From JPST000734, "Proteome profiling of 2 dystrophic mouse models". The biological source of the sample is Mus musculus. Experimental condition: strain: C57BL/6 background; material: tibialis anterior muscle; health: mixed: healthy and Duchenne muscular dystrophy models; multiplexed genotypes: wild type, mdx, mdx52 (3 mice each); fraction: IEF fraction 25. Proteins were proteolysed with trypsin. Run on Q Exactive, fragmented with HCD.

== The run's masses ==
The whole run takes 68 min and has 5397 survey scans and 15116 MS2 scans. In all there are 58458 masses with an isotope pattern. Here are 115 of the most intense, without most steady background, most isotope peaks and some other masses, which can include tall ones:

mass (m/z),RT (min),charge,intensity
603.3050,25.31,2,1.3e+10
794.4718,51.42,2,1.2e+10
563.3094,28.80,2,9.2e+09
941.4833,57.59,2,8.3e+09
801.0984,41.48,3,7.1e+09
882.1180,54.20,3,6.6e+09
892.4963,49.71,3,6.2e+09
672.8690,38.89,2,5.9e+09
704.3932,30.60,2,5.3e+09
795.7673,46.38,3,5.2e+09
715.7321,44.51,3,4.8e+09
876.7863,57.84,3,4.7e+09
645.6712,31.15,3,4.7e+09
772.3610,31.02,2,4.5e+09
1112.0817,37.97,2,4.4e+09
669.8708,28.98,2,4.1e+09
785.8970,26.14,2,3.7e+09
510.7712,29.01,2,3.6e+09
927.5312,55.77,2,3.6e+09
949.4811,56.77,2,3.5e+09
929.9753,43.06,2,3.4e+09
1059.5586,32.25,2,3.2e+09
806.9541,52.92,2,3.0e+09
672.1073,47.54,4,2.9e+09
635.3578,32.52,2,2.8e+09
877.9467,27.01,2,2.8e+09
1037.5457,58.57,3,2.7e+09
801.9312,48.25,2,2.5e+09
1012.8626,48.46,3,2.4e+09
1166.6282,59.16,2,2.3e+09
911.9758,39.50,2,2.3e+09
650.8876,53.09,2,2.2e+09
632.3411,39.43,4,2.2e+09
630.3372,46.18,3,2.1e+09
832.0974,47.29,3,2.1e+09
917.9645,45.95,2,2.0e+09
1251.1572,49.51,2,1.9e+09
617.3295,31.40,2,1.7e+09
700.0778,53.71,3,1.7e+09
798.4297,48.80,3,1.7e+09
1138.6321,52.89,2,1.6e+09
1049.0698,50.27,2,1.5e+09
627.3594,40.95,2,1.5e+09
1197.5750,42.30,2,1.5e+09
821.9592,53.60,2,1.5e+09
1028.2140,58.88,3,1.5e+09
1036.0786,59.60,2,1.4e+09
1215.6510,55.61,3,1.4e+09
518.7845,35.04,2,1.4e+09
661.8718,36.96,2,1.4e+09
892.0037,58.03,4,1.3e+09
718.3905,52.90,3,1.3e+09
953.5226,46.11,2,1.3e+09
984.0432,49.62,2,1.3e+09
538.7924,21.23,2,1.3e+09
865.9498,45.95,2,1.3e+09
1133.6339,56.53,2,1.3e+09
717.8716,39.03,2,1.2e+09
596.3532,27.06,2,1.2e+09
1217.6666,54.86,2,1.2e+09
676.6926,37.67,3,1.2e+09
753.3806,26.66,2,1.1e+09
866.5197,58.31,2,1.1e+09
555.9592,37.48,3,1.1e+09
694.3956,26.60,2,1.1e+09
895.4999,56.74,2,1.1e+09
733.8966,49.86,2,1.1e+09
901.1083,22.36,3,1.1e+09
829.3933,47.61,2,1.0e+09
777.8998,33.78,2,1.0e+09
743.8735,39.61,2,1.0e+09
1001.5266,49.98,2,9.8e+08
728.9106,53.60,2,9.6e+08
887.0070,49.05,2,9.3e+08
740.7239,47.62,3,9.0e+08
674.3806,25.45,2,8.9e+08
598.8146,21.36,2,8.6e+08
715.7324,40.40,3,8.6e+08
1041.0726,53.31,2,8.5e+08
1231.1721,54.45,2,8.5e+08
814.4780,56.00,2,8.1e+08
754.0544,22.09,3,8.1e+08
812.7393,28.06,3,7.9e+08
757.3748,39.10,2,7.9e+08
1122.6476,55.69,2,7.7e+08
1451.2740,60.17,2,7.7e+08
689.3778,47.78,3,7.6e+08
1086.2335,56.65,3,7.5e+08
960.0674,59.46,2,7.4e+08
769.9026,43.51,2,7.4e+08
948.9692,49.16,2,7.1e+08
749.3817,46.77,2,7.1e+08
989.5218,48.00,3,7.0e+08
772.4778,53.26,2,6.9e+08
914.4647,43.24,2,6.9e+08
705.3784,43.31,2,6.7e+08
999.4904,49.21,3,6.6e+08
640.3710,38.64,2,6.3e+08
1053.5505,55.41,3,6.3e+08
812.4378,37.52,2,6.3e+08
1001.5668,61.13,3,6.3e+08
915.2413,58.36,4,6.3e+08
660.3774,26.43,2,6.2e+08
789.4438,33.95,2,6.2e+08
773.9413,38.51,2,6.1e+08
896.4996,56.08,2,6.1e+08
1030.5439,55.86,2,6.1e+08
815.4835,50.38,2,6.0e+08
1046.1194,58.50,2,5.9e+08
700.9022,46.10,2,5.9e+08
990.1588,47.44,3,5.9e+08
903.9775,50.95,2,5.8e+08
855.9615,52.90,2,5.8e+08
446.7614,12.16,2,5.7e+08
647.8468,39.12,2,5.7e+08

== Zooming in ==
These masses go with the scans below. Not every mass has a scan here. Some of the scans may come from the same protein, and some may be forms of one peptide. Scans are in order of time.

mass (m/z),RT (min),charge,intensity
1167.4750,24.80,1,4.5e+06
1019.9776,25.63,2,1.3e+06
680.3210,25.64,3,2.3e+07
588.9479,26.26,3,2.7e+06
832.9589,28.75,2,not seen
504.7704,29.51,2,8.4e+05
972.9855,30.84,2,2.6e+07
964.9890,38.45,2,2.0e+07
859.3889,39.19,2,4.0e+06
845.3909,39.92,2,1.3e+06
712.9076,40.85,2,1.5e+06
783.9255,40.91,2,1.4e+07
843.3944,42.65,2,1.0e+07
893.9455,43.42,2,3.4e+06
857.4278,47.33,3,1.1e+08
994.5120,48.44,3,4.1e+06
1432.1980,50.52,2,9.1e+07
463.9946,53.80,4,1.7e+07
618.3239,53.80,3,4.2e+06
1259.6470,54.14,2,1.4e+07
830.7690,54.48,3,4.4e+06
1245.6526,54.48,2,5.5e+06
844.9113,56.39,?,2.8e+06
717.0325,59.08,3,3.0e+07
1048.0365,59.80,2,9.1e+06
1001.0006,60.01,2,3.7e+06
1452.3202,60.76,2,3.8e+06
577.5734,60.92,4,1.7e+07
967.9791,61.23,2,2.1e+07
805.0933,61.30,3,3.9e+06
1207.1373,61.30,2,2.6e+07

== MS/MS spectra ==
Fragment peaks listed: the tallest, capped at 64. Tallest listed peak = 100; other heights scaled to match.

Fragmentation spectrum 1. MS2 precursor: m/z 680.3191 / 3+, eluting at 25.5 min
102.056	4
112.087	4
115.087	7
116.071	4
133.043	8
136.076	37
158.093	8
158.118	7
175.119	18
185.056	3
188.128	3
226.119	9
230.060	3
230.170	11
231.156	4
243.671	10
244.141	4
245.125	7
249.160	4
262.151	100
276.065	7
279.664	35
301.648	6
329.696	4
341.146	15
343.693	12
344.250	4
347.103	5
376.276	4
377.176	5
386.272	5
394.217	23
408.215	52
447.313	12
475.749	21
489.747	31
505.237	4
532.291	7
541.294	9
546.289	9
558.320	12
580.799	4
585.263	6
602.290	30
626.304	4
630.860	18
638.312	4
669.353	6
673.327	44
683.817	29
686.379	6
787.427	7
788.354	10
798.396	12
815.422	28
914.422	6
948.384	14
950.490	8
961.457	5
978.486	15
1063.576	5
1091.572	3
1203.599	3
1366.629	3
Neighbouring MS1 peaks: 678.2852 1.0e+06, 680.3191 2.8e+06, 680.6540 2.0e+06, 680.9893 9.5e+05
Annotation: y2 = 262.15, b6²⁺ = 408.22, y6 = 673.33, immonium Y = 136.08, b3²⁺ = 279.66, b7²⁺ = 489.75, y5 = 602.29, b10²⁺ = 683.82, b6 = 815.42, y1 = 175.12, b7 = 978.49, PQD internal = 341.15, y8 = 948.38, b6-NH3 = 798.40, b5²⁺ = 343.69, b3 = 558.32, intact tag = 230.17, y7 = 788.35, b3-NH3 = 541.29, b8²⁺ = 546.29, PQ internal = 226.12, a7 = 950.49, immonium C(cam) = 133.04, y1-NH3 = 158.09, a6 = 787.43, C(cam)D internal = 276.07, y2-NH3 = 245.13, b5 = 686.38, b5-NH3 = 669.35, y5²⁺ = 301.65, y5-NH3 = 585.26, C(cam)DA internal = 347.10, b7-NH3 = 961.46, a8 = 1063.58, b1 = 386.27, y3 = 377.18, y2-H2O = 244.14, y4 = 505.24, immonium E = 102.06, immonium R-NH3 = 112.09, b9²⁺ = 626.30, b10 = 1366.63, b8 = 1091.57
Ranked matches:
* (tmt)-RGDAGEYLC(cam)DAPQDSR 0.99

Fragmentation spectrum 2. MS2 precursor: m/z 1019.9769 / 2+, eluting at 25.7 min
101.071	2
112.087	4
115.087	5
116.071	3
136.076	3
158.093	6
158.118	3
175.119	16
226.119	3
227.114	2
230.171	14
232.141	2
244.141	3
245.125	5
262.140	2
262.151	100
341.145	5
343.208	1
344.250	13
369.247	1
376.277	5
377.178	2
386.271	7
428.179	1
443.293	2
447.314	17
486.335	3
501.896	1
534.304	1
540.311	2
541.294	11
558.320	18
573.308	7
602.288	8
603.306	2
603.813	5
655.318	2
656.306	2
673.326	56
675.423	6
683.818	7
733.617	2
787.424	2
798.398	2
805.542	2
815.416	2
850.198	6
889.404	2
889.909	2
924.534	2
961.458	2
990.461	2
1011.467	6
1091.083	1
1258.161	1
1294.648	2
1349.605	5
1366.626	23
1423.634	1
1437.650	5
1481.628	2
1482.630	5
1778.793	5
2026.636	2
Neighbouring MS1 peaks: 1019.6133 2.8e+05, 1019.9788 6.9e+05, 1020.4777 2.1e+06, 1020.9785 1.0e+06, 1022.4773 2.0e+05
The same neutral mass as scan 1, at another charge and at about the same time. Recurring here: scan 1's b6, b10, b10²⁺, y1, y2, y3, y5 and y6.
Annotation: y2 = 262.15, y6 = 673.33, b10 = 1366.63, b3 = 558.32, y1 = 175.12, intact tag = 230.17, b3-NH3 = 541.29, y5 = 602.29, b1 = 386.27, b10²⁺ = 683.82, p-NH3²⁺ = 1011.47, y1-NH3 = 158.09, PQD internal = 341.15, b10-NH3 = 1349.61, b11 = 1437.65, y2-NH3 = 245.13, immonium R-NH3 = 112.09, PQ internal = 226.12, y2-H2O = 244.14, immonium Y = 136.08, b6 = 815.42, b7-NH3 = 961.46, y13 = 1481.63, y6-NH3 = 656.31, b2 = 443.29, b14²⁺ 13C = 889.91, y3 = 377.18, y6-H2O = 655.32, immonium Q = 101.07, b6-NH3 = 798.40, b3-H2O = 540.31, b14²⁺ = 889.40, a6 = 787.42, PQDS internal = 428.18
Ranked matches:
* (tmt)-RGDAGEYLC(cam)DAPQDSR 0.99

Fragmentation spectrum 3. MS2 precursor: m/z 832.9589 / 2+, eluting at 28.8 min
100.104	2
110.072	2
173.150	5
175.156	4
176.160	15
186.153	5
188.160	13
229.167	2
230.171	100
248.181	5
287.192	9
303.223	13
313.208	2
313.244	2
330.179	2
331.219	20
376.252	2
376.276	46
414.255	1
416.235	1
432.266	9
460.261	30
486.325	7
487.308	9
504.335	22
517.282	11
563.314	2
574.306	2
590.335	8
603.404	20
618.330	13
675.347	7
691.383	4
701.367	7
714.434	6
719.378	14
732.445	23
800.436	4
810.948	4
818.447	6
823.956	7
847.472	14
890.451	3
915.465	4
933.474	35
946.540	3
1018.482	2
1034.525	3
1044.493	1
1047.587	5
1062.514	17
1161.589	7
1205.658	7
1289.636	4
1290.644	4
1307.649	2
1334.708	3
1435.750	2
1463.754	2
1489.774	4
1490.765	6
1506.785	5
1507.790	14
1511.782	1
Annotation: intact tag = 230.17, y1 = 376.28, b7 = 933.47, b2 = 460.26, y4 = 732.45, y2 = 504.34, y3 = 603.40, b1 = 331.22, b8 = 1062.51, y5 = 847.47, b5 = 719.38, a1 = 303.22, b4 = 618.33, b3 = 517.28, a2 = 432.27, y2-NH3 = 487.31, a4 = 590.34, y9 = 1205.66, b5-H2O = 701.37, p-H2O²⁺ = 823.96, y2-H2O = 486.33, b9 = 1161.59, b6 = 818.45, y4-H2O = 714.43, y7 = 1047.59, b10 13C = 1290.64, b10 = 1289.64, b7-H2O = 915.47, b6-H2O = 800.44, a5 = 691.38, y6 = 946.54, y10 = 1334.71, a8 = 1034.53
Ranked matches:
* (tmt)-TEGTTVDEVQK(tmt) 0.99

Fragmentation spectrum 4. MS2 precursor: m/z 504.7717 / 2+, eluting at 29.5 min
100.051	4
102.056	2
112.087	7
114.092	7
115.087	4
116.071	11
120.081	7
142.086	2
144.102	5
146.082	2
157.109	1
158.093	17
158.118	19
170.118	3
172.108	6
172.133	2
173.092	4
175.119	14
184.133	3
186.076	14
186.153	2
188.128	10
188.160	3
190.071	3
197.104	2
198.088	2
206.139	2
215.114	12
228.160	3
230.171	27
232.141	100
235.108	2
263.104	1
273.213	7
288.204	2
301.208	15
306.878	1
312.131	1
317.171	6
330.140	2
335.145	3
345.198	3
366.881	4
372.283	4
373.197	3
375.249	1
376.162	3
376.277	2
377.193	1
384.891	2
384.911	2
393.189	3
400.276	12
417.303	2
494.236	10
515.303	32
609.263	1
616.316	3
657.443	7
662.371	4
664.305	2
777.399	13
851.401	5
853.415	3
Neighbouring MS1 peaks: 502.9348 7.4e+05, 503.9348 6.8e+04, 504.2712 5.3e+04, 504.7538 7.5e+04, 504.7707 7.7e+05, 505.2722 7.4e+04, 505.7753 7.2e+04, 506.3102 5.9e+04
Annotation: y2 = 232.14, b3 = 515.30, intact tag = 230.17, y1-NH3 = 158.09, b1 = 301.21, y1 = 175.12, b5 = 777.40, y2-NH3 = 215.11, b2 = 400.28, y4 = 494.24, a1 = 273.21, immonium F = 120.08, immonium R-NH3 = 112.09, a2 = 372.28, b4 = 662.37, DF-CO internal = 235.11, y3-NH3 = 330.14, y1-H2O = 157.11, y5 = 609.26, DF internal = 263.10
Ranked matches:
* (tmt)-AVDFDGR 0.99

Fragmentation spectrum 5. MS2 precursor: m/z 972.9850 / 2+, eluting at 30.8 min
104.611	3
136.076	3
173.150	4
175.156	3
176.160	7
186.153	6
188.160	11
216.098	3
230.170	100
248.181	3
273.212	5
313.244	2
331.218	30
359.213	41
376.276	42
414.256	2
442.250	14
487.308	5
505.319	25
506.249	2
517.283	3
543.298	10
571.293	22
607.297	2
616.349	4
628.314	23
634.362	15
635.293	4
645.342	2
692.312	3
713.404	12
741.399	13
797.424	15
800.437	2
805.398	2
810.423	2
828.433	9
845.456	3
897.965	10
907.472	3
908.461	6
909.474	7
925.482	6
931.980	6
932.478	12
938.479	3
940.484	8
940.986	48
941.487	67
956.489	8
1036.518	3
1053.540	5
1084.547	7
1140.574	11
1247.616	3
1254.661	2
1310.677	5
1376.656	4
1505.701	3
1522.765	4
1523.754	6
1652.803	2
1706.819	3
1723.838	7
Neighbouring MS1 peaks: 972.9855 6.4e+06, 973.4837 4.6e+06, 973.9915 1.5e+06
Annotation: intact tag = 230.17, p-CH4SO²⁺ 13C = 941.49, p-CH4SO²⁺ = 940.99, y1 = 376.28, b1 = 359.21, a1 = 331.22, y2 = 505.32, b4-CH4SO = 628.31, b3-CH4SO = 571.29, y4 = 797.42, y3 = 634.36, b2-CH4SO = 442.25, b5-CH4SO = 741.40, y7 = 1140.57, b6-CH4SO = 828.43, b7-CH4SO = 956.49, b8-CH4SO = 1084.55, y5 = 925.48, y5-NH3 = 908.46, y9 = 1310.68, y6 = 1053.54, y2-H2O = 487.31, b10-CH4SO = 1376.66, y3-H2O = 616.35, y11-CH4SO = 1522.77, b3 = 635.29, b11-CH4SO = 1505.70, y6-NH3 = 1036.52, immonium Y = 136.08, y5-H2O = 907.47, b4 = 692.31, b9-CH4SO = 1247.62, a3 = 607.30, b5 = 805.40, b2 = 506.25
Ranked matches:
* (tmt)-EM(ox)EGLSQQYEEK(tmt) 0.99

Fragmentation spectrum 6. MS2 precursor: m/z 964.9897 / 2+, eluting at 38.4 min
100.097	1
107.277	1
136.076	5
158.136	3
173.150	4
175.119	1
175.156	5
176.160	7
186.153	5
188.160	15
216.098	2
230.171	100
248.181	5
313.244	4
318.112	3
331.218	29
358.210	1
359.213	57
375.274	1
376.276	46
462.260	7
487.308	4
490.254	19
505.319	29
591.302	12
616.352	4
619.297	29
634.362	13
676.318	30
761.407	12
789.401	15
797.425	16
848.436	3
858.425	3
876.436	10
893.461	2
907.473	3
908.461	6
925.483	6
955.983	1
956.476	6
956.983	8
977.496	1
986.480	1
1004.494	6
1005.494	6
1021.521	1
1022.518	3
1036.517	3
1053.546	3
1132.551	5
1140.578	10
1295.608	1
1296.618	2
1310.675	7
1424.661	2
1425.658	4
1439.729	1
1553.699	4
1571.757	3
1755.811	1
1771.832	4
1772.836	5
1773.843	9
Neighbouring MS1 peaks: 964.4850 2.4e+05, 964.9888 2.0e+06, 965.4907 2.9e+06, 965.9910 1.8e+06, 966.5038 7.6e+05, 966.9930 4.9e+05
Against scan 5, the neutral mass is about 15.99 Da lighter. The peaks in common include scan 5's y1, y2, y3, y4, y5, y6, y7 and y9. Shifted by that mass: that scan's b2 to 490.25, b3 to 619.30, b4 to 676.32, b5 to 789.40.
Annotation: intact tag = 230.17, b1 = 359.21, y1 = 376.28, b4 = 676.32, y2 = 505.32, a1 = 331.22, b3 = 619.30, b2 = 490.25, y4 = 797.43, b5 = 789.40, y3 = 634.36, a5 = 761.41, a3 = 591.30, y7 = 1140.58, b6 = 876.44, p-NH3²⁺ 13C = 956.98, a2 = 462.26, y9 = 1310.68, y5 = 925.48, y5-NH3 = 908.46, b7 13C = 1005.49, b7 = 1004.49, p-NH3²⁺ = 956.48, b8 = 1132.55, immonium Y = 136.08, y2-H2O = 487.31, b11 = 1553.70, b10 13C = 1425.66, y3-H2O = 616.35, b6-H2O = 858.43, a6 = 848.44, MEG internal = 318.11, y5-H2O = 907.47, y6 = 1053.55, y6-NH3 = 1036.52, b10 = 1424.66, SQ internal = 216.10, b7-H2O = 986.48, b9 = 1295.61, p-H2O²⁺ = 955.98, y10 = 1439.73
Ranked matches:
* (tmt)-EMEGLSQQYEEK(tmt) 0.99

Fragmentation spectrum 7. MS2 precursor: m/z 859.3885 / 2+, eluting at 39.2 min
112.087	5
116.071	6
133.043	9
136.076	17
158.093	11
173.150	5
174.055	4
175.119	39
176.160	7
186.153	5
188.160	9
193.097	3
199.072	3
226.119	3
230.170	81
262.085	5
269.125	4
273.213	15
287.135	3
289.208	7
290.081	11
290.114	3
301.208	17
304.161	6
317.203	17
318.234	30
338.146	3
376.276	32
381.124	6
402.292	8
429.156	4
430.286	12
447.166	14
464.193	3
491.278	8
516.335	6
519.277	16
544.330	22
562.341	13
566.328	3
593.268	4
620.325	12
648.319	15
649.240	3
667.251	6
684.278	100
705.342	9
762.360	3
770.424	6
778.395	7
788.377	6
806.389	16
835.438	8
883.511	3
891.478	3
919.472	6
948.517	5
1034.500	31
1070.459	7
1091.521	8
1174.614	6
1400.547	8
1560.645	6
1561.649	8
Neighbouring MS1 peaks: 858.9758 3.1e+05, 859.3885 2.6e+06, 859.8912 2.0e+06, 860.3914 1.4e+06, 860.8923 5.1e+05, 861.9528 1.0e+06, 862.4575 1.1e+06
Annotation: y5 = 684.28, intact tag = 230.17, y1 = 175.12, b7 = 1034.50, immonium Y = 136.08, b1 = 301.21, b5 = 806.39, b2 = 519.28, a1 = 273.21, b3 = 648.32, y3-NH3 = 447.17, a3 = 620.33, y1-NH3 = 158.09, C(cam)E internal = 290.08, immonium C(cam) = 133.04, b4 = 705.34, b8 = 1091.52, a2 = 491.28, y11-NH3 = 1400.55, a5 = 778.40, y9 = 1070.46, y2 = 304.16, b6 = 919.47, b5-H2O = 788.38, y5-NH3 = 667.25, GYC(cam) internal = 381.12, immonium R-NH3 = 112.09, C(cam)E-CO internal = 262.09, y3 = 464.19, y2-NH3 = 287.14, a6 = 891.48
Ranked matches:
* (tmt)-AW(diox)EGTLDGYC(cam)ER 0.90

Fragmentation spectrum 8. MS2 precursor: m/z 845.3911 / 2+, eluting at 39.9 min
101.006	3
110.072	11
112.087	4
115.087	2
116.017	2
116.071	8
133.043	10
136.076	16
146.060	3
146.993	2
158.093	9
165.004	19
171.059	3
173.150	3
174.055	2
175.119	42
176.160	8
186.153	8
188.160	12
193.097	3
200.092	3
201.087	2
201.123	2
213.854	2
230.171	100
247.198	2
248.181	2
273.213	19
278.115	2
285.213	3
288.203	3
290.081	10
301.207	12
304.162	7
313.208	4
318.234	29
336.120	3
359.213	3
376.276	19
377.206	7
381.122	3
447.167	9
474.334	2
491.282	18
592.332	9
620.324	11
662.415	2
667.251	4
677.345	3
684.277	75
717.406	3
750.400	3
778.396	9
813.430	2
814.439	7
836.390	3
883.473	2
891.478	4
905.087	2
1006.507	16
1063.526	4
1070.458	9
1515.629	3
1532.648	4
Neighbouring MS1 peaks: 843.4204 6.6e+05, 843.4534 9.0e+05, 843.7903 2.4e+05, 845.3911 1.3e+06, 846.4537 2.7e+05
Compared with scan 7, this peptide measures about 27.99 Da lighter. Shared peaks include that scan's b1, y1, y2, y5 and y9. Shifted by that mass: that scan's b2 to 491.28, b3 to 620.32, b4 to 677.35, b5 to 778.40, b6 to 891.48.
Annotation: intact tag = 230.17, y5 = 684.28, y1 = 175.12, a1 = 273.21, b2 = 491.28, immonium Y = 136.08, b7 = 1006.51, b1 = 301.21, b3 = 620.32, immonium C(cam) = 133.04, C(cam)E internal = 290.08, b5 = 778.40, y1-NH3 = 158.09, a3 = 592.33, y3-NH3 = 447.17, y9 = 1070.46, y2 = 304.16, b8 = 1063.53, b6 = 891.48, y5-NH3 = 667.25, immonium R-NH3 = 112.09, a5 = 750.40, b4 = 677.35, GYC(cam) internal = 381.12, p-H2O²⁺ = 836.39, DGY internal = 336.12
Ranked matches:
* (tmt)-AW(kyn)EGTLDGYC(cam)ER 0.90

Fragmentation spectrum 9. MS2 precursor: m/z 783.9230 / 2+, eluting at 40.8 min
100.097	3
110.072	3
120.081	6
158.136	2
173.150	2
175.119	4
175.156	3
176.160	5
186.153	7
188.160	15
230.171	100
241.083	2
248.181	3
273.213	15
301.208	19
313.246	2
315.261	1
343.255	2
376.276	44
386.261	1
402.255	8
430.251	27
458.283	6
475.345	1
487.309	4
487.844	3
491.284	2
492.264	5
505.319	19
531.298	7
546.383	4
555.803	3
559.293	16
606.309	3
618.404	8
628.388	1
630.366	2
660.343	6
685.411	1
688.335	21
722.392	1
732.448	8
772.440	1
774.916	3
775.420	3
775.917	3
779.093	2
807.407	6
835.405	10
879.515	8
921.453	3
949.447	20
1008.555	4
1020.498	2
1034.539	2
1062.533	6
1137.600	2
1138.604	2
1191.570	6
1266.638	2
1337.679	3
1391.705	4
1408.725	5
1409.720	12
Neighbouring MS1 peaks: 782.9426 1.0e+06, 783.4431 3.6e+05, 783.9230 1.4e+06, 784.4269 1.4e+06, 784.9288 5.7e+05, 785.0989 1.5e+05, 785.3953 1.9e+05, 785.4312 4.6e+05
Annotation: intact tag = 230.17, y1 = 376.28, b2 = 430.25, b4 = 688.34, b6 = 949.45, y2 = 505.32, b1 = 301.21, b3 = 559.29, a1 = 273.21, b5 = 835.41, a2 = 402.26, y4 = 732.45, y3 = 618.40, y5 = 879.52, a3 = 531.30, b7 = 1062.53, a5 = 807.41, immonium F = 120.08, a4 = 660.34, b8 = 1191.57, y6 = 1008.56, y2-H2O = 487.31, p-H2O²⁺ 13C2 = 775.92, p-H2O²⁺ 13C = 775.42, a6 = 921.45, p-H2O²⁺ = 774.92, y8 = 1266.64, a7 = 1034.54, y7 13C = 1138.60, y7 = 1137.60
Ranked matches:
* (tmt)-AEEEFNIEK(tmt) 0.99

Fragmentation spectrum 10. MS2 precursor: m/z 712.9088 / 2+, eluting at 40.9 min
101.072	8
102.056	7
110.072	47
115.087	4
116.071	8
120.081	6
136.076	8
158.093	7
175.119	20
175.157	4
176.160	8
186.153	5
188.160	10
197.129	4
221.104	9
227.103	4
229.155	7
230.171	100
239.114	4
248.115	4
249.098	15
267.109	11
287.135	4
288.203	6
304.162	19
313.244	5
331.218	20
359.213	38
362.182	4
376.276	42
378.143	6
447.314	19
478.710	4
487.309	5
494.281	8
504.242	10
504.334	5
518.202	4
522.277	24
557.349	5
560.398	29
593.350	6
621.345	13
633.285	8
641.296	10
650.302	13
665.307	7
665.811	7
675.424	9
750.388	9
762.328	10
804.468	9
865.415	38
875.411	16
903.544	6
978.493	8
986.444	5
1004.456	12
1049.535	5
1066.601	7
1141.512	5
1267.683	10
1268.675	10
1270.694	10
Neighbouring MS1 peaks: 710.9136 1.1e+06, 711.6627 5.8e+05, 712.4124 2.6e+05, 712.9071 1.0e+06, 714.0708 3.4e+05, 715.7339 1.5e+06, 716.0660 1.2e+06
Annotation: intact tag = 230.17, y1 = 376.28, b1 = 359.21, b5 = 865.42, y3 = 560.40, b2 = 522.28, a1 = 331.22, y2 = 447.31, b3 = 621.35, y5 = 804.47, y4 = 675.42, b4 = 750.39, immonium Y = 136.08, a2 = 494.28, b6 = 978.49, immonium E = 102.06, y7 = 1066.60, a3 = 593.35, y6 = 903.54, b7 = 1049.54
Ranked matches:
* (tmt)-EYVEDLAK(tmt) 0.99

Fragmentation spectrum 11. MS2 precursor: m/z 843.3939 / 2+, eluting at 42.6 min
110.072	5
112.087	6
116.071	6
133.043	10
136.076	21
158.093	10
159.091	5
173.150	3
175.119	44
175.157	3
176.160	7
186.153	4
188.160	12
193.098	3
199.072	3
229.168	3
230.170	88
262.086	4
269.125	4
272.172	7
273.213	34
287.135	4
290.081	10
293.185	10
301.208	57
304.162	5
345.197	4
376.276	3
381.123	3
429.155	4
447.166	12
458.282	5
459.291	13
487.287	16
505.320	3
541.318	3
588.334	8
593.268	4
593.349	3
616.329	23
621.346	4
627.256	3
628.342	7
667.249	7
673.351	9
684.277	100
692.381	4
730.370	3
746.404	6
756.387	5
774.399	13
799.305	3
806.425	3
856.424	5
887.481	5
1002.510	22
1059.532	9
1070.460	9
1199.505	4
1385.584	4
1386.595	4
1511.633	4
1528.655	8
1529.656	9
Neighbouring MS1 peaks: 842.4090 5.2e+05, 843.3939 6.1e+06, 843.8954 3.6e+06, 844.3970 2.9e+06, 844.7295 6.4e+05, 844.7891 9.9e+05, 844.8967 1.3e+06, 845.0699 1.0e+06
Against scan 8, this peptide measures about 3.99 Da lighter. Shared peaks include scan 8's b1, y1, y2, y5 and y9. Shifted by that mass: that scan's b2 to 487.29, b3 to 616.33, b4 to 673.35, b5 to 774.40, b6 to 887.48.
Annotation: y5 = 684.28, intact tag = 230.17, b1 = 301.21, y1 = 175.12, a1 = 273.21, b3 = 616.33, b7 = 1002.51, immonium Y = 136.08, b2 = 487.29, a2 = 459.29, b5 = 774.40, y3-NH3 = 447.17, y1-NH3 = 158.09, C(cam)E internal = 290.08, immonium C(cam) = 133.04, y9 = 1070.46, b8 = 1059.53, b4 = 673.35, a3 = 588.33, y5-NH3 = 667.25, immonium R-NH3 = 112.09, a5 = 746.40, y2 = 304.16, b6 = 887.48, immonium W = 159.09, b5-H2O = 756.39, C(cam)E-CO internal = 262.09, y2-NH3 = 287.14, y10 = 1199.51, y11 13C = 1386.60, y11 = 1385.58, GYC(cam) internal = 381.12, y6 = 799.31, y4 = 627.26
Ranked matches:
* (tmt)-AWEGTLDGYC(cam)ER 0.99

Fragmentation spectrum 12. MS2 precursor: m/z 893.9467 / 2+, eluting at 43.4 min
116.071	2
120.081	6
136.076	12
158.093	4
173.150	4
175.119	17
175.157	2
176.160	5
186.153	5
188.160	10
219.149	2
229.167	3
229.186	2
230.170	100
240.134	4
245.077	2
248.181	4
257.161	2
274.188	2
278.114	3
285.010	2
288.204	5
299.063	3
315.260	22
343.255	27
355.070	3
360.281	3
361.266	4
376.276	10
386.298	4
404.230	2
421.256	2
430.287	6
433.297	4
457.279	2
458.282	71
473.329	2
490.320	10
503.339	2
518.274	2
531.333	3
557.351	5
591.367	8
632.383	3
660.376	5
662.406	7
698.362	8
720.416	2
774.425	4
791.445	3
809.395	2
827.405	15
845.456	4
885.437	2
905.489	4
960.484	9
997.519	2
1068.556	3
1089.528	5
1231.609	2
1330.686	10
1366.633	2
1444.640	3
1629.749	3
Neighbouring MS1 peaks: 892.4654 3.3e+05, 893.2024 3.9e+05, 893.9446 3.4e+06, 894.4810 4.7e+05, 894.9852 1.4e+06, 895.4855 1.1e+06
Annotation: intact tag = 230.17, b1 = 343.26, a1 = 315.26, y1 = 175.12, y6 = 827.41, immonium Y = 136.08, b7 = 960.48, y5 = 698.36, immonium F = 120.08, b2 = 430.29, b4 = 660.38, b8 = 1089.53, b6 = 845.46, b5 = 774.43, y1-NH3 = 158.09, y12 = 1444.64, b3 = 531.33, a4 = 632.38, y2-NH3 = 257.16, y2 = 274.19, b10 = 1366.63, p-NH3²⁺ = 885.44, a3 = 503.34, y3-NH3 = 404.23, y4-NH3 = 518.27, y3 = 421.26, y6-H2O = 809.40
Ranked matches:
* (tmt)-LSTENADEYNFVR 0.99

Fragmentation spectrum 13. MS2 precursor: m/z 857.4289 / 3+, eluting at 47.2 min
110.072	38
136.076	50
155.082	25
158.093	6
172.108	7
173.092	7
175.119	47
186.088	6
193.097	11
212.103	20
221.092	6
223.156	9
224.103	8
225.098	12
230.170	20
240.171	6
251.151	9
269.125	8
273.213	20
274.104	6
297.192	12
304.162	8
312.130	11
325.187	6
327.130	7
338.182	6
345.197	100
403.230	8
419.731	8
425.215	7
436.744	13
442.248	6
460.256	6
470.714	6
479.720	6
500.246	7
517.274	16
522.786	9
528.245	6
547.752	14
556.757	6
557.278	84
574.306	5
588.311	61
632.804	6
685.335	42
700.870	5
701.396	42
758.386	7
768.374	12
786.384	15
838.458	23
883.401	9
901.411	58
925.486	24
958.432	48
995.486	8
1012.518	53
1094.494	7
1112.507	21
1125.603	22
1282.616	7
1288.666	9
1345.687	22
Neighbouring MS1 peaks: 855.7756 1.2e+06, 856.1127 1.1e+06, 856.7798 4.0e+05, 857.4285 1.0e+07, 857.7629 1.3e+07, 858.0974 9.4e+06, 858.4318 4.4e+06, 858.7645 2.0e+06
Annotation: b1 = 345.20, b3 = 557.28, y5 = 588.31, b6 = 901.41, y9 = 1012.52, immonium Y = 136.08, b7 = 958.43, y1 = 175.12, b4 = 685.34, y6 = 701.40, immonium H = 110.07, GP internal = 155.08, y8 = 925.49, y7 = 838.46, y10 = 1125.60, y12 = 1345.69, b9 = 1112.51, intact tag = 230.17, GPG internal = 212.10, y4 = 517.27, b5 = 786.38, b5-H2O = 768.37, SH internal = 225.10, SSH internal = 312.13, GY-CO internal = 193.10, HI-CO internal = 223.16, y11 = 1288.67, b6-H2O = 883.40, HI internal = 251.15, y3 = 403.23, y2 = 304.16, y7²⁺ = 419.73, y9-NH3 = 995.49, LSSH internal = 425.22, y4-NH3 = 500.25, DGPG internal = 327.13, a5 = 758.39, b9-H2O = 1094.49, b11 = 1282.62, GPGL internal = 325.19, y1-NH3 = 158.09, TDG internal = 274.10, GY internal = 221.09, b2 = 442.25, AN internal = 186.09, SHI internal = 338.18
Ranked matches:
* (tmt)-DPDQTDGPGLGYLSSHIANVER 0.99

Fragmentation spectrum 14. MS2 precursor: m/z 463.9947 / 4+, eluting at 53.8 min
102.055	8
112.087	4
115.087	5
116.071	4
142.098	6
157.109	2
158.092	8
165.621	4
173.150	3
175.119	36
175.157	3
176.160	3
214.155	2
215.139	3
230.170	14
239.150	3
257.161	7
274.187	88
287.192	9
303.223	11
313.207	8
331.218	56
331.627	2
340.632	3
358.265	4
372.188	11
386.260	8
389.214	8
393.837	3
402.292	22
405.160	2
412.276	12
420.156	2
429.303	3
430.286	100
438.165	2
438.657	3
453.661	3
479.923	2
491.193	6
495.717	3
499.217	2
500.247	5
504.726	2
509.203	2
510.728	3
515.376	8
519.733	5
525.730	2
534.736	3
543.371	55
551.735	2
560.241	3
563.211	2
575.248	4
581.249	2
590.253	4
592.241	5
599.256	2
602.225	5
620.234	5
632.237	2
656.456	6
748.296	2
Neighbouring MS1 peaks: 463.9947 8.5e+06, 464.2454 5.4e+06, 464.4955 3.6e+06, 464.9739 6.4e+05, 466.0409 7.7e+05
Annotation: b2 = 430.29, y2 = 274.19, b1 = 331.22, b3 = 543.37, y1 = 175.12, a2 = 402.29, intact tag = 230.17, b2-H2O = 412.28, a1 = 303.22, y3-NH3 = 372.19, immonium E = 102.06, a3 = 515.38, y3 = 389.21, y1-NH3 = 158.09, y2-NH3 = 257.16, b4 = 656.46, immonium R-NH3 = 112.09, y11-H2O²⁺ = 590.25, y10²⁺ = 534.74, y1-H2O = 157.11, y10-H2O²⁺ = 525.73, y7-H2O²⁺ = 405.16, y9²⁺ = 499.22, y11²⁺ = 599.26
Ranked matches:
* (tmt)-TVLLEALGSPSEDVR and a calcium ion in place of two protons (+37.947 Da), position not fixed by the fragments 0.90

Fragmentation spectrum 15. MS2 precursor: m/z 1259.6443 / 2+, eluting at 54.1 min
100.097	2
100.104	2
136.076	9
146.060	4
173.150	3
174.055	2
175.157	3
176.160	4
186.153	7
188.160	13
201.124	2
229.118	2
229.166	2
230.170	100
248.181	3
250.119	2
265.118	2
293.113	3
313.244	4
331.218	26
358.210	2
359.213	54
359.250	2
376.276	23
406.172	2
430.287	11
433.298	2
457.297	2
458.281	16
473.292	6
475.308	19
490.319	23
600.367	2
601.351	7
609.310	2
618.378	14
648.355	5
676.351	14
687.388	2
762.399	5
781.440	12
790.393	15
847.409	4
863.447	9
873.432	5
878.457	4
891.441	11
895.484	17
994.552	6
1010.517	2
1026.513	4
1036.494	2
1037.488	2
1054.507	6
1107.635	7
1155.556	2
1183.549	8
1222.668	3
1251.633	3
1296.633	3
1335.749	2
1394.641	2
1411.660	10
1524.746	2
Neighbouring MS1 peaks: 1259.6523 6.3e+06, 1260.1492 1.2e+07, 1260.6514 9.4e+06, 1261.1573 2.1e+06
Annotation: intact tag = 230.17, b1 = 359.21, a1 = 331.22, y1 = 376.28, y2 = 490.32, y5 = 895.48, b2 = 458.28, b4 = 790.39, b3 = 676.35, y3 = 618.38, y4 = 781.44, b5 = 891.44, a2 = 430.29, b9 = 1411.66, a5 = 863.45, immonium Y = 136.08, b7 = 1183.55, y3-NH3 = 601.35, y7 = 1107.64, y2-NH3 = 473.29, y6 = 994.55, b6 = 1054.51, a3 = 648.36, b5-H2O = 873.43, a4 = 762.40, y5-NH3 = 878.46, a6 = 1026.51, y8 = 1222.67, b8 = 1296.63, YE internal = 293.11, b10 = 1524.75, b9-NH3 = 1394.64, y3-H2O = 600.37, a7 = 1155.56, y1-NH3 = 359.25, b6-H2O = 1036.49, TY internal = 265.12, LD internal = 229.12, y9 = 1335.75, NYQ internal = 406.17, LD-CO internal = 201.12
Ranked matches:
* (tmt)-EVW(diox)NTYELDLVNYQNK(tmt) 0.90

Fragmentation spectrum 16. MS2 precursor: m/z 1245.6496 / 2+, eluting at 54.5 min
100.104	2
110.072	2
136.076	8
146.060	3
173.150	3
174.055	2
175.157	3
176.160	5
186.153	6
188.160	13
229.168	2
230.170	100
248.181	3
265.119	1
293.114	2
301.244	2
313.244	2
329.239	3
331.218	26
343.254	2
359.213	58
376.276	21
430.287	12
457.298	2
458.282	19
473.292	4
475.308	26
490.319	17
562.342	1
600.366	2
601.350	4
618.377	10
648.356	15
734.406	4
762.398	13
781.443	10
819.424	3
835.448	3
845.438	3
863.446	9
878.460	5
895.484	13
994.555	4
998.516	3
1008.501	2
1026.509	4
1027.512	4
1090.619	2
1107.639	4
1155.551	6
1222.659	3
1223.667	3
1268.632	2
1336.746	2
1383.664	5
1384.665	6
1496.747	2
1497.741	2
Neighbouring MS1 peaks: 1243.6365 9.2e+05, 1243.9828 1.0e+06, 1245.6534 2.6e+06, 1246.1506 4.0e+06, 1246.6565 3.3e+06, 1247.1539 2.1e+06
Compared with scan 15, the neutral mass is about 27.99 Da lighter. Shared peaks include scan 15's y1, y2, y3, y4, y5, y6, y7 and y8. Moved by the same mass: that scan's b3 to 648.36, b4 to 762.40, b5 to 863.45, b6 to 1026.51, b7 to 1155.55.
Annotation: intact tag = 230.17, b1 = 359.21, a1 = 331.22, y1 = 376.28, b2 = 458.28, y2 = 490.32, b3 = 648.36, y5 = 895.48, b4 = 762.40, a2 = 430.29, y3 = 618.38, y4 = 781.44, b5 = 863.45, immonium Y = 136.08, b9 13C = 1384.67, b7 = 1155.55, b9 = 1383.66, y5-NH3 = 878.46, y2-NH3 = 473.29, y7 = 1107.64, y3-NH3 = 601.35, a4 = 734.41, y6 = 994.56, b6 13C = 1027.51, b6 = 1026.51, b5-H2O = 845.44, a5 = 835.45, y8 13C = 1223.67, y8 = 1222.66, a6 = 998.52, b8 = 1268.63, y3-H2O = 600.37, YE internal = 293.11, b6-H2O = 1008.50, b10 13C = 1497.74, y7-NH3 = 1090.62, b10 = 1496.75, TY internal = 265.12
Ranked matches:
* (tmt)-EVW(kyn)NTYELDLVNYQNK(tmt) 0.90

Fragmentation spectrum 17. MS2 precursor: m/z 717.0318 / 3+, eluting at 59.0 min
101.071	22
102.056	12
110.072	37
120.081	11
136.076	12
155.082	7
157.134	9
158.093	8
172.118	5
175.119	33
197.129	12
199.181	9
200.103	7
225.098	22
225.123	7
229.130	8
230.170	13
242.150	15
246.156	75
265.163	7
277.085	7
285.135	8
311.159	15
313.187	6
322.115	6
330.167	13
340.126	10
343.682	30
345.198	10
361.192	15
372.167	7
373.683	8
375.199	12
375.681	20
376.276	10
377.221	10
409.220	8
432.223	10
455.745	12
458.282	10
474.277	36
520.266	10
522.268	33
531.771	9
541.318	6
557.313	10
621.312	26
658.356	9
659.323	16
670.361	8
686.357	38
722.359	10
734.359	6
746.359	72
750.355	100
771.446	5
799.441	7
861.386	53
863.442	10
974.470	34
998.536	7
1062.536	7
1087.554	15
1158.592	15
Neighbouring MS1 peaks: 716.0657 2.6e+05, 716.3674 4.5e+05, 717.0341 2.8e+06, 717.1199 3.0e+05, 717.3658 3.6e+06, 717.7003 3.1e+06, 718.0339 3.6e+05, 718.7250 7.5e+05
Annotation: no ion series assigned
Ranked matches: not identified

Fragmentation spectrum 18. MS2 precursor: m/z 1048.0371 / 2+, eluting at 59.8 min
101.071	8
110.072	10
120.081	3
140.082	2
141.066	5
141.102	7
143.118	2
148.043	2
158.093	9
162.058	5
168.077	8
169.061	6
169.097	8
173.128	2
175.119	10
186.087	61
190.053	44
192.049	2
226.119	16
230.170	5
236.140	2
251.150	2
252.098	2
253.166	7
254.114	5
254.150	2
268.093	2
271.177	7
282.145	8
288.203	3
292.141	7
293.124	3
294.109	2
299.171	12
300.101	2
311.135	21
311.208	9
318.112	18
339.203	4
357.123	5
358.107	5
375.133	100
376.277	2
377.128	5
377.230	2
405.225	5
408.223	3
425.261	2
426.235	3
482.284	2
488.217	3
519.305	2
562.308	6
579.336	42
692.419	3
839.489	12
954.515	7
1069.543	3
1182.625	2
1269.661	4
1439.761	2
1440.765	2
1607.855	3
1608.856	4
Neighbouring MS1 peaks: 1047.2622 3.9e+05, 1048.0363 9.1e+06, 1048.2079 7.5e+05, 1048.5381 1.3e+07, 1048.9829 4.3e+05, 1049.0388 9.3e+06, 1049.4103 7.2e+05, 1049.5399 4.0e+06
Annotation: b3 = 375.13, QG internal = 186.09, b1 = 190.05, y5 = 579.34, b3-CH4SO = 311.14, b2 = 318.11, PAG internal = 226.12, QGL internal = 299.17, y7 = 839.49, y1 = 175.12, immonium H = 110.07, y1-NH3 = 158.09, PA internal = 169.10, immonium Q = 101.07, y8 = 954.52, PGH internal = 292.14, PA-CO internal = 141.10, y2-NH3 = 271.18, y5-NH3 = 562.31, b3-NH3 = 358.11, b3-H2O = 357.12, a1 = 162.06, b2-CH4SO = 254.11, IPGH internal = 405.23, y15 13C = 1608.86, y11 = 1269.66, GLPA internal = 339.20, y9 = 1069.54, b4 = 488.22, y6 = 692.42, y15 = 1607.86, y2 = 288.20, immonium F = 120.08, PAGLS internal = 426.24, HL internal = 251.15, y4 = 482.28, b2-H2O = 300.10, y13 13C = 1440.77, y10 = 1182.63, y13 = 1439.76, y3 = 425.26
Ranked matches:
* (ac)-M(ox)QGLPAGLSLDDFIPGHLR 0.99

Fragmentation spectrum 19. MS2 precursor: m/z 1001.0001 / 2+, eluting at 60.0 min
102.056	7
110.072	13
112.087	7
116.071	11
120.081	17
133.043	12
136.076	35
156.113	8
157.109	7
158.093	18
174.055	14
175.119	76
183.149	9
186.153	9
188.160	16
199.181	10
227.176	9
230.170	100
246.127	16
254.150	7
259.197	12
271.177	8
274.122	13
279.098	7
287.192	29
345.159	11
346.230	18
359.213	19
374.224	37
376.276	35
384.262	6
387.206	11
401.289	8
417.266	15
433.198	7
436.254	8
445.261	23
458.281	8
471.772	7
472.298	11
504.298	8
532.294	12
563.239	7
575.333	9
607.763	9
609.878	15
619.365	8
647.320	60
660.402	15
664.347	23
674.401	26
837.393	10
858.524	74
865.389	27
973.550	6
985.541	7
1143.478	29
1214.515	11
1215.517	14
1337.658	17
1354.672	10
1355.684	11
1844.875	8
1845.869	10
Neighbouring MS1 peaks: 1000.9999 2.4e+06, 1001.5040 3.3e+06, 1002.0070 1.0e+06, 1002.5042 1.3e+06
Annotation: intact tag = 230.17, y1 = 175.12, y7 = 858.52, b5 = 647.32, b2 = 374.22, immonium Y = 136.08, b8 = 1143.48, b1 = 287.19, b6 = 865.39, y5 = 674.40, b3 = 445.26, a2 = 346.23, y1-NH3 = 158.09, y10-NH3 = 1337.66, LC(cam)-CO internal = 246.13, a3 = 417.27, b9 13C = 1215.52, LC(cam) internal = 274.12, immonium C(cam) = 133.04, a1 = 259.20, b4 = 532.29, b9 = 1214.52, y10 13C = 1355.68, ALC(cam) internal = 345.16, LC(cam)I internal = 387.21, a6 = 837.39, IL-CO internal = 199.18, y10 = 1354.67, IL internal = 227.18, a4 = 504.30, y3 = 401.29, y2-NH3 = 271.18, immonium R-NH3 = 112.09, y1-H2O = 157.11, YD internal = 279.10, y8 = 973.55, y3-NH3 = 384.26
Ranked matches:
* (tmt)-GSASDW(diox)YDALC(cam)ILLR 0.90

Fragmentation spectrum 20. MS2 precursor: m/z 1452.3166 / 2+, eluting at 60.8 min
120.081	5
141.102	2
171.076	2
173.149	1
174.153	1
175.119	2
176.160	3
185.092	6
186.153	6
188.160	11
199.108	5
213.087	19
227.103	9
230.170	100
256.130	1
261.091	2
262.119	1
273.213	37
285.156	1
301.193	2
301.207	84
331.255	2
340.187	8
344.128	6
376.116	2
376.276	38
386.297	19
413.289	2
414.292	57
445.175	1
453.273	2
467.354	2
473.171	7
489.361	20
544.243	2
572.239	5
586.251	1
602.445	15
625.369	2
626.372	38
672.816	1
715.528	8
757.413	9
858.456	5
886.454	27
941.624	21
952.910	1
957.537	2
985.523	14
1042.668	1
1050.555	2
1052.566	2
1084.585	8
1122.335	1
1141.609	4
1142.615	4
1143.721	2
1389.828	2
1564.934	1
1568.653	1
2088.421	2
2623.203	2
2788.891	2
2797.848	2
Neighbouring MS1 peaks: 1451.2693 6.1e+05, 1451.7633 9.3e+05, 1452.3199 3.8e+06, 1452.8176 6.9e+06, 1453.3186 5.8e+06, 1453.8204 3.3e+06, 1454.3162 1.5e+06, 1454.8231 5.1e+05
Annotation: intact tag = 230.17, b1 = 301.21, b2 = 414.29, b4 = 626.37, y1 = 376.28, a1 = 273.21, b6 = 886.45, y6 = 941.62, y2 = 489.36, a2 = 386.30, PD internal = 213.09, y3 = 602.45, b7 = 985.52, b5 = 757.41, PE internal = 227.10, b8 = 1084.59, y4 = 715.53, PEL internal = 340.19, PDME internal = 473.17, PDM internal = 344.13, PD-CO internal = 185.09, a6 = 858.46, immonium F = 120.08, TP internal = 199.11, PDMEV internal = 572.24, b9 13C = 1142.62, b9 = 1141.61, PELL internal = 453.27, ME internal = 261.09, DME internal = 376.12, y8 = 1143.72, y7 = 1042.67, GLN internal = 285.16, NF internal = 262.12
Ranked matches:
* (tmt)-ALPDMEVVGLNFSSATTPELLLK(tmt) 0.99

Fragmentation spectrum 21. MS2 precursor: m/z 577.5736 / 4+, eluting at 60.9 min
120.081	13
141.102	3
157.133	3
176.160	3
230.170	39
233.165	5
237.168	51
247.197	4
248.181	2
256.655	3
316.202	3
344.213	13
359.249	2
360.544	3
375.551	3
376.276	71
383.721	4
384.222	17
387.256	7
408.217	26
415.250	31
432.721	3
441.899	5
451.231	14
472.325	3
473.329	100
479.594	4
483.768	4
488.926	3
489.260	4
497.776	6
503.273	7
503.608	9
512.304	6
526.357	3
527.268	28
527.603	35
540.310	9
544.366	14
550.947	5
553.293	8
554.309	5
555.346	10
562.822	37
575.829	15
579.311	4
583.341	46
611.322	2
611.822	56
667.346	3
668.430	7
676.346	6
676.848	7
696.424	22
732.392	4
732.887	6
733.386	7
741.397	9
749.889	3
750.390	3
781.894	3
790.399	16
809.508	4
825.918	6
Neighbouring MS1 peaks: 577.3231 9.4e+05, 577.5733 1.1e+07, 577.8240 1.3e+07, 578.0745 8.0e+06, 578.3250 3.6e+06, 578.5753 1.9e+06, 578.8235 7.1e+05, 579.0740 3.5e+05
Annotation: no ion series assigned
Ranked matches: no peptide assigned

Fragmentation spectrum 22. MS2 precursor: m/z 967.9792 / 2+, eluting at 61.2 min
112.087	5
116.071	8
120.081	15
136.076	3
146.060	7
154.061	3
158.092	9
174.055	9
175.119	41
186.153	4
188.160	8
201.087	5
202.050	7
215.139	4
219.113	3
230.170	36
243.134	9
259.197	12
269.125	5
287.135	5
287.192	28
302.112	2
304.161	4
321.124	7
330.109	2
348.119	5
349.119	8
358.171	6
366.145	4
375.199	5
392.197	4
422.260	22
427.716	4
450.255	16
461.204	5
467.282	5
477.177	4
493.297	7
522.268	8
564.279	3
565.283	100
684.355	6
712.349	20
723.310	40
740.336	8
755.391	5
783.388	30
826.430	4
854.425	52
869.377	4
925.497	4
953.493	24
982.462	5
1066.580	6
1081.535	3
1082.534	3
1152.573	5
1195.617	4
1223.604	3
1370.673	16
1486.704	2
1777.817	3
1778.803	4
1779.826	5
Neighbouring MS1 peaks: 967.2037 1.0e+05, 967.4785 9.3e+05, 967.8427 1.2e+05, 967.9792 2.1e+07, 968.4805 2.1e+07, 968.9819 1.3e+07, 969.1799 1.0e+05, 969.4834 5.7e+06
Annotation: b3 = 565.28, b6 = 854.43, y1 = 175.12, y5-NH3 = 723.31, intact tag = 230.17, b5 = 783.39, b1 = 287.19, b7 = 953.49, a2 = 422.26, b4 = 712.35, b2 = 450.26, y11 = 1370.67, immonium F = 120.08, a1 = 259.20, LE internal = 243.13, y1-NH3 = 158.09, y4 = 522.27, y5 = 740.34, b8 = 1066.58, y3-NH3 = 358.17, a4 = 684.36, LEW(diox) internal = 461.20, y9 = 1152.57, AE internal = 201.09, a5 = 755.39, y7 = 982.46, immonium R-NH3 = 112.09, EW(diox) internal = 348.12, y2-NH3 = 287.14, y3 = 375.20, b9 = 1195.62, W(diox)F internal = 366.15, a7 = 925.50, y6 = 869.38, a6 = 826.43, y2 = 304.16, LE-CO internal = 215.14, y10 = 1223.60, immonium Y = 136.08, FA internal = 219.11, y8 13C = 1082.53, y8 = 1081.54, EW(diox)-H2O internal = 330.11
Ranked matches:
* (tmt)-GYDFAAVLEW(diox)FAER 0.90

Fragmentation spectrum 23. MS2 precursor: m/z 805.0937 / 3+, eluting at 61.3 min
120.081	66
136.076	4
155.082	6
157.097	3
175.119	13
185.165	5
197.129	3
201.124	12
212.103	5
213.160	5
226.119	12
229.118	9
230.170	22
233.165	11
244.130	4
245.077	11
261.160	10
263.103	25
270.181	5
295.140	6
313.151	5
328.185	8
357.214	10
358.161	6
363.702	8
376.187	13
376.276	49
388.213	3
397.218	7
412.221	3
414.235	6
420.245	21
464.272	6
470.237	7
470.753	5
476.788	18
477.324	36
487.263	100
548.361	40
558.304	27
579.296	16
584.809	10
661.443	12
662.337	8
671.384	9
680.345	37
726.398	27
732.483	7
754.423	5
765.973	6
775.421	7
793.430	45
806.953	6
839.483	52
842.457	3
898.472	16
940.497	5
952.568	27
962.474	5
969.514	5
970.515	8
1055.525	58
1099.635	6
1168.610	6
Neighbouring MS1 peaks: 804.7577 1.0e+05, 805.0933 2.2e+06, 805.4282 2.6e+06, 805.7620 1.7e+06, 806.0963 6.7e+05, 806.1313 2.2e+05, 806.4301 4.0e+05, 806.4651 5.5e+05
Annotation: y5 = 487.26, immonium F = 120.08, b7 = 1055.53, b5 = 793.43, b4 = 680.35, y6 = 558.30, FD internal = 263.10, intact tag = 230.17, y10-CH4SO = 898.47, b3 = 579.30, LFD internal = 376.19, y1 = 175.12, APG internal = 226.12, DI-CO internal = 201.12, LF-CO internal = 233.17, LF internal = 261.16, DI internal = 229.12, y7 = 671.38, b4-H2O = 662.34, y5-NH3 = 470.24, b5-H2O = 775.42, b8 = 1168.61, PG internal = 155.08, b2 = 464.27, PGG internal = 212.10, PGGT internal = 313.15, y11-CH4SO = 969.51, LV internal = 213.16, y10 = 962.47, LV-CO internal = 185.17, b6 = 940.50, y8-CH4SO = 754.42, immonium Y = 136.08
Ranked matches:
* (tmt)-YADTLFDILVAGSM(ox)LAPGGTR 0.99

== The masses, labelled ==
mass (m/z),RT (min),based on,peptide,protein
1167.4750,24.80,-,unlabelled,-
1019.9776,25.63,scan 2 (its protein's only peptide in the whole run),(tmt)-RGDAGEYLC(cam)DAPQDSR,Obsl1 (rests on one peptide)
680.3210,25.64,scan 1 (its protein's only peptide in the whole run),(tmt)-RGDAGEYLC(cam)DAPQDSR,Obsl1 (rests on one peptide)
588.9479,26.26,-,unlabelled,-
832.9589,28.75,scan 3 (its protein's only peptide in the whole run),(tmt)-TEGTTVDEVQK(tmt),C8a (rests on one peptide)
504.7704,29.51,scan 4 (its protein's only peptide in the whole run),(tmt)-AVDFDGR,Bptf (rests on one peptide)
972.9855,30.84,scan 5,(tmt)-EM(ox)EGLSQQYEEK(tmt),Myh11
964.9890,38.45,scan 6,(tmt)-EMEGLSQQYEEK(tmt),Myh11
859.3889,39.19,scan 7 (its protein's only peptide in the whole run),(tmt)-AW(diox)EGTLDGYC(cam)ER,Ecm1 (rests on one peptide)
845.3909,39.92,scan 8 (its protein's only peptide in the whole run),(tmt)-AW(kyn)EGTLDGYC(cam)ER,Ecm1 (rests on one peptide)
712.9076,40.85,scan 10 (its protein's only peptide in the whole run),(tmt)-EYVEDLAK(tmt),Prxl2c (rests on one peptide)
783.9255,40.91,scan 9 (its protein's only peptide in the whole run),(tmt)-AEEEFNIEK(tmt),Atp6v1e1 (or a close relative) (rests on one peptide)
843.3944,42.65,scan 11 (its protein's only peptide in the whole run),(tmt)-AWEGTLDGYC(cam)ER,Ecm1 (rests on one peptide)
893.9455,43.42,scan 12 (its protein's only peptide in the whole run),(tmt)-LSTENADEYNFVR,Hipk3 (rests on one peptide)
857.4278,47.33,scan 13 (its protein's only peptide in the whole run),(tmt)-DPDQTDGPGLGYLSSHIANVER,Gsn (rests on one peptide)
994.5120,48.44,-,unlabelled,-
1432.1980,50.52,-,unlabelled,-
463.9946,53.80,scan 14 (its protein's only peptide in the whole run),(tmt)-TVLLEALGSPSEDVR with a calcium ion in place of two protons (+37.947 Da) (unlocalised),Cand2 (rests on one peptide)
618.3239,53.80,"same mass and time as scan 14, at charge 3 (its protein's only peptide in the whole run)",(tmt)-TVLLEALGSPSEDVR with a calcium ion in place of two protons (+37.947 Da) (unlocalised),Cand2 (rests on one peptide)
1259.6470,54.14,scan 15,(tmt)-EVW(diox)NTYELDLVNYQNK(tmt),Dync1h1
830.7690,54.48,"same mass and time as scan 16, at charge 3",(tmt)-EVW(kyn)NTYELDLVNYQNK(tmt),Dync1h1
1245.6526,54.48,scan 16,(tmt)-EVW(kyn)NTYELDLVNYQNK(tmt),Dync1h1
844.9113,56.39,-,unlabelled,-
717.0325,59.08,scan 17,unlabelled,-
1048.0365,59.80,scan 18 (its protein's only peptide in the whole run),(ac)-M(ox)QGLPAGLSLDDFIPGHLR,Sorbs3 (rests on one peptide)
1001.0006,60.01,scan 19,(tmt)-GSASDW(diox)YDALC(cam)ILLR,Usp9x
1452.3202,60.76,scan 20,(tmt)-ALPDMEVVGLNFSSATTPELLLK(tmt),Dync1h1
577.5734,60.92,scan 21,unlabelled,-
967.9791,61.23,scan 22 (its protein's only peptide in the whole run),(tmt)-GYDFAAVLEW(diox)FAER,Ehd1 (or a close relative) (rests on one peptide)
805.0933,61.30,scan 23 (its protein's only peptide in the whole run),(tmt)-YADTLFDILVAGSM(ox)LAPGGTR,Bzw2 (rests on one peptide)
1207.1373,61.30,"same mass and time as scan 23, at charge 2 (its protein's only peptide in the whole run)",(tmt)-YADTLFDILVAGSM(ox)LAPGGTR,Bzw2 (rests on one peptide)

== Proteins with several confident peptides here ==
- Scans 15, 16 and 20: 2 peptides of Cytoplasmic dynein 1 heavy chain 1 (Dync1h1, Q9JHU4). These scans cover residues 1466-1481 and 2609-2631 of its 4644 residues.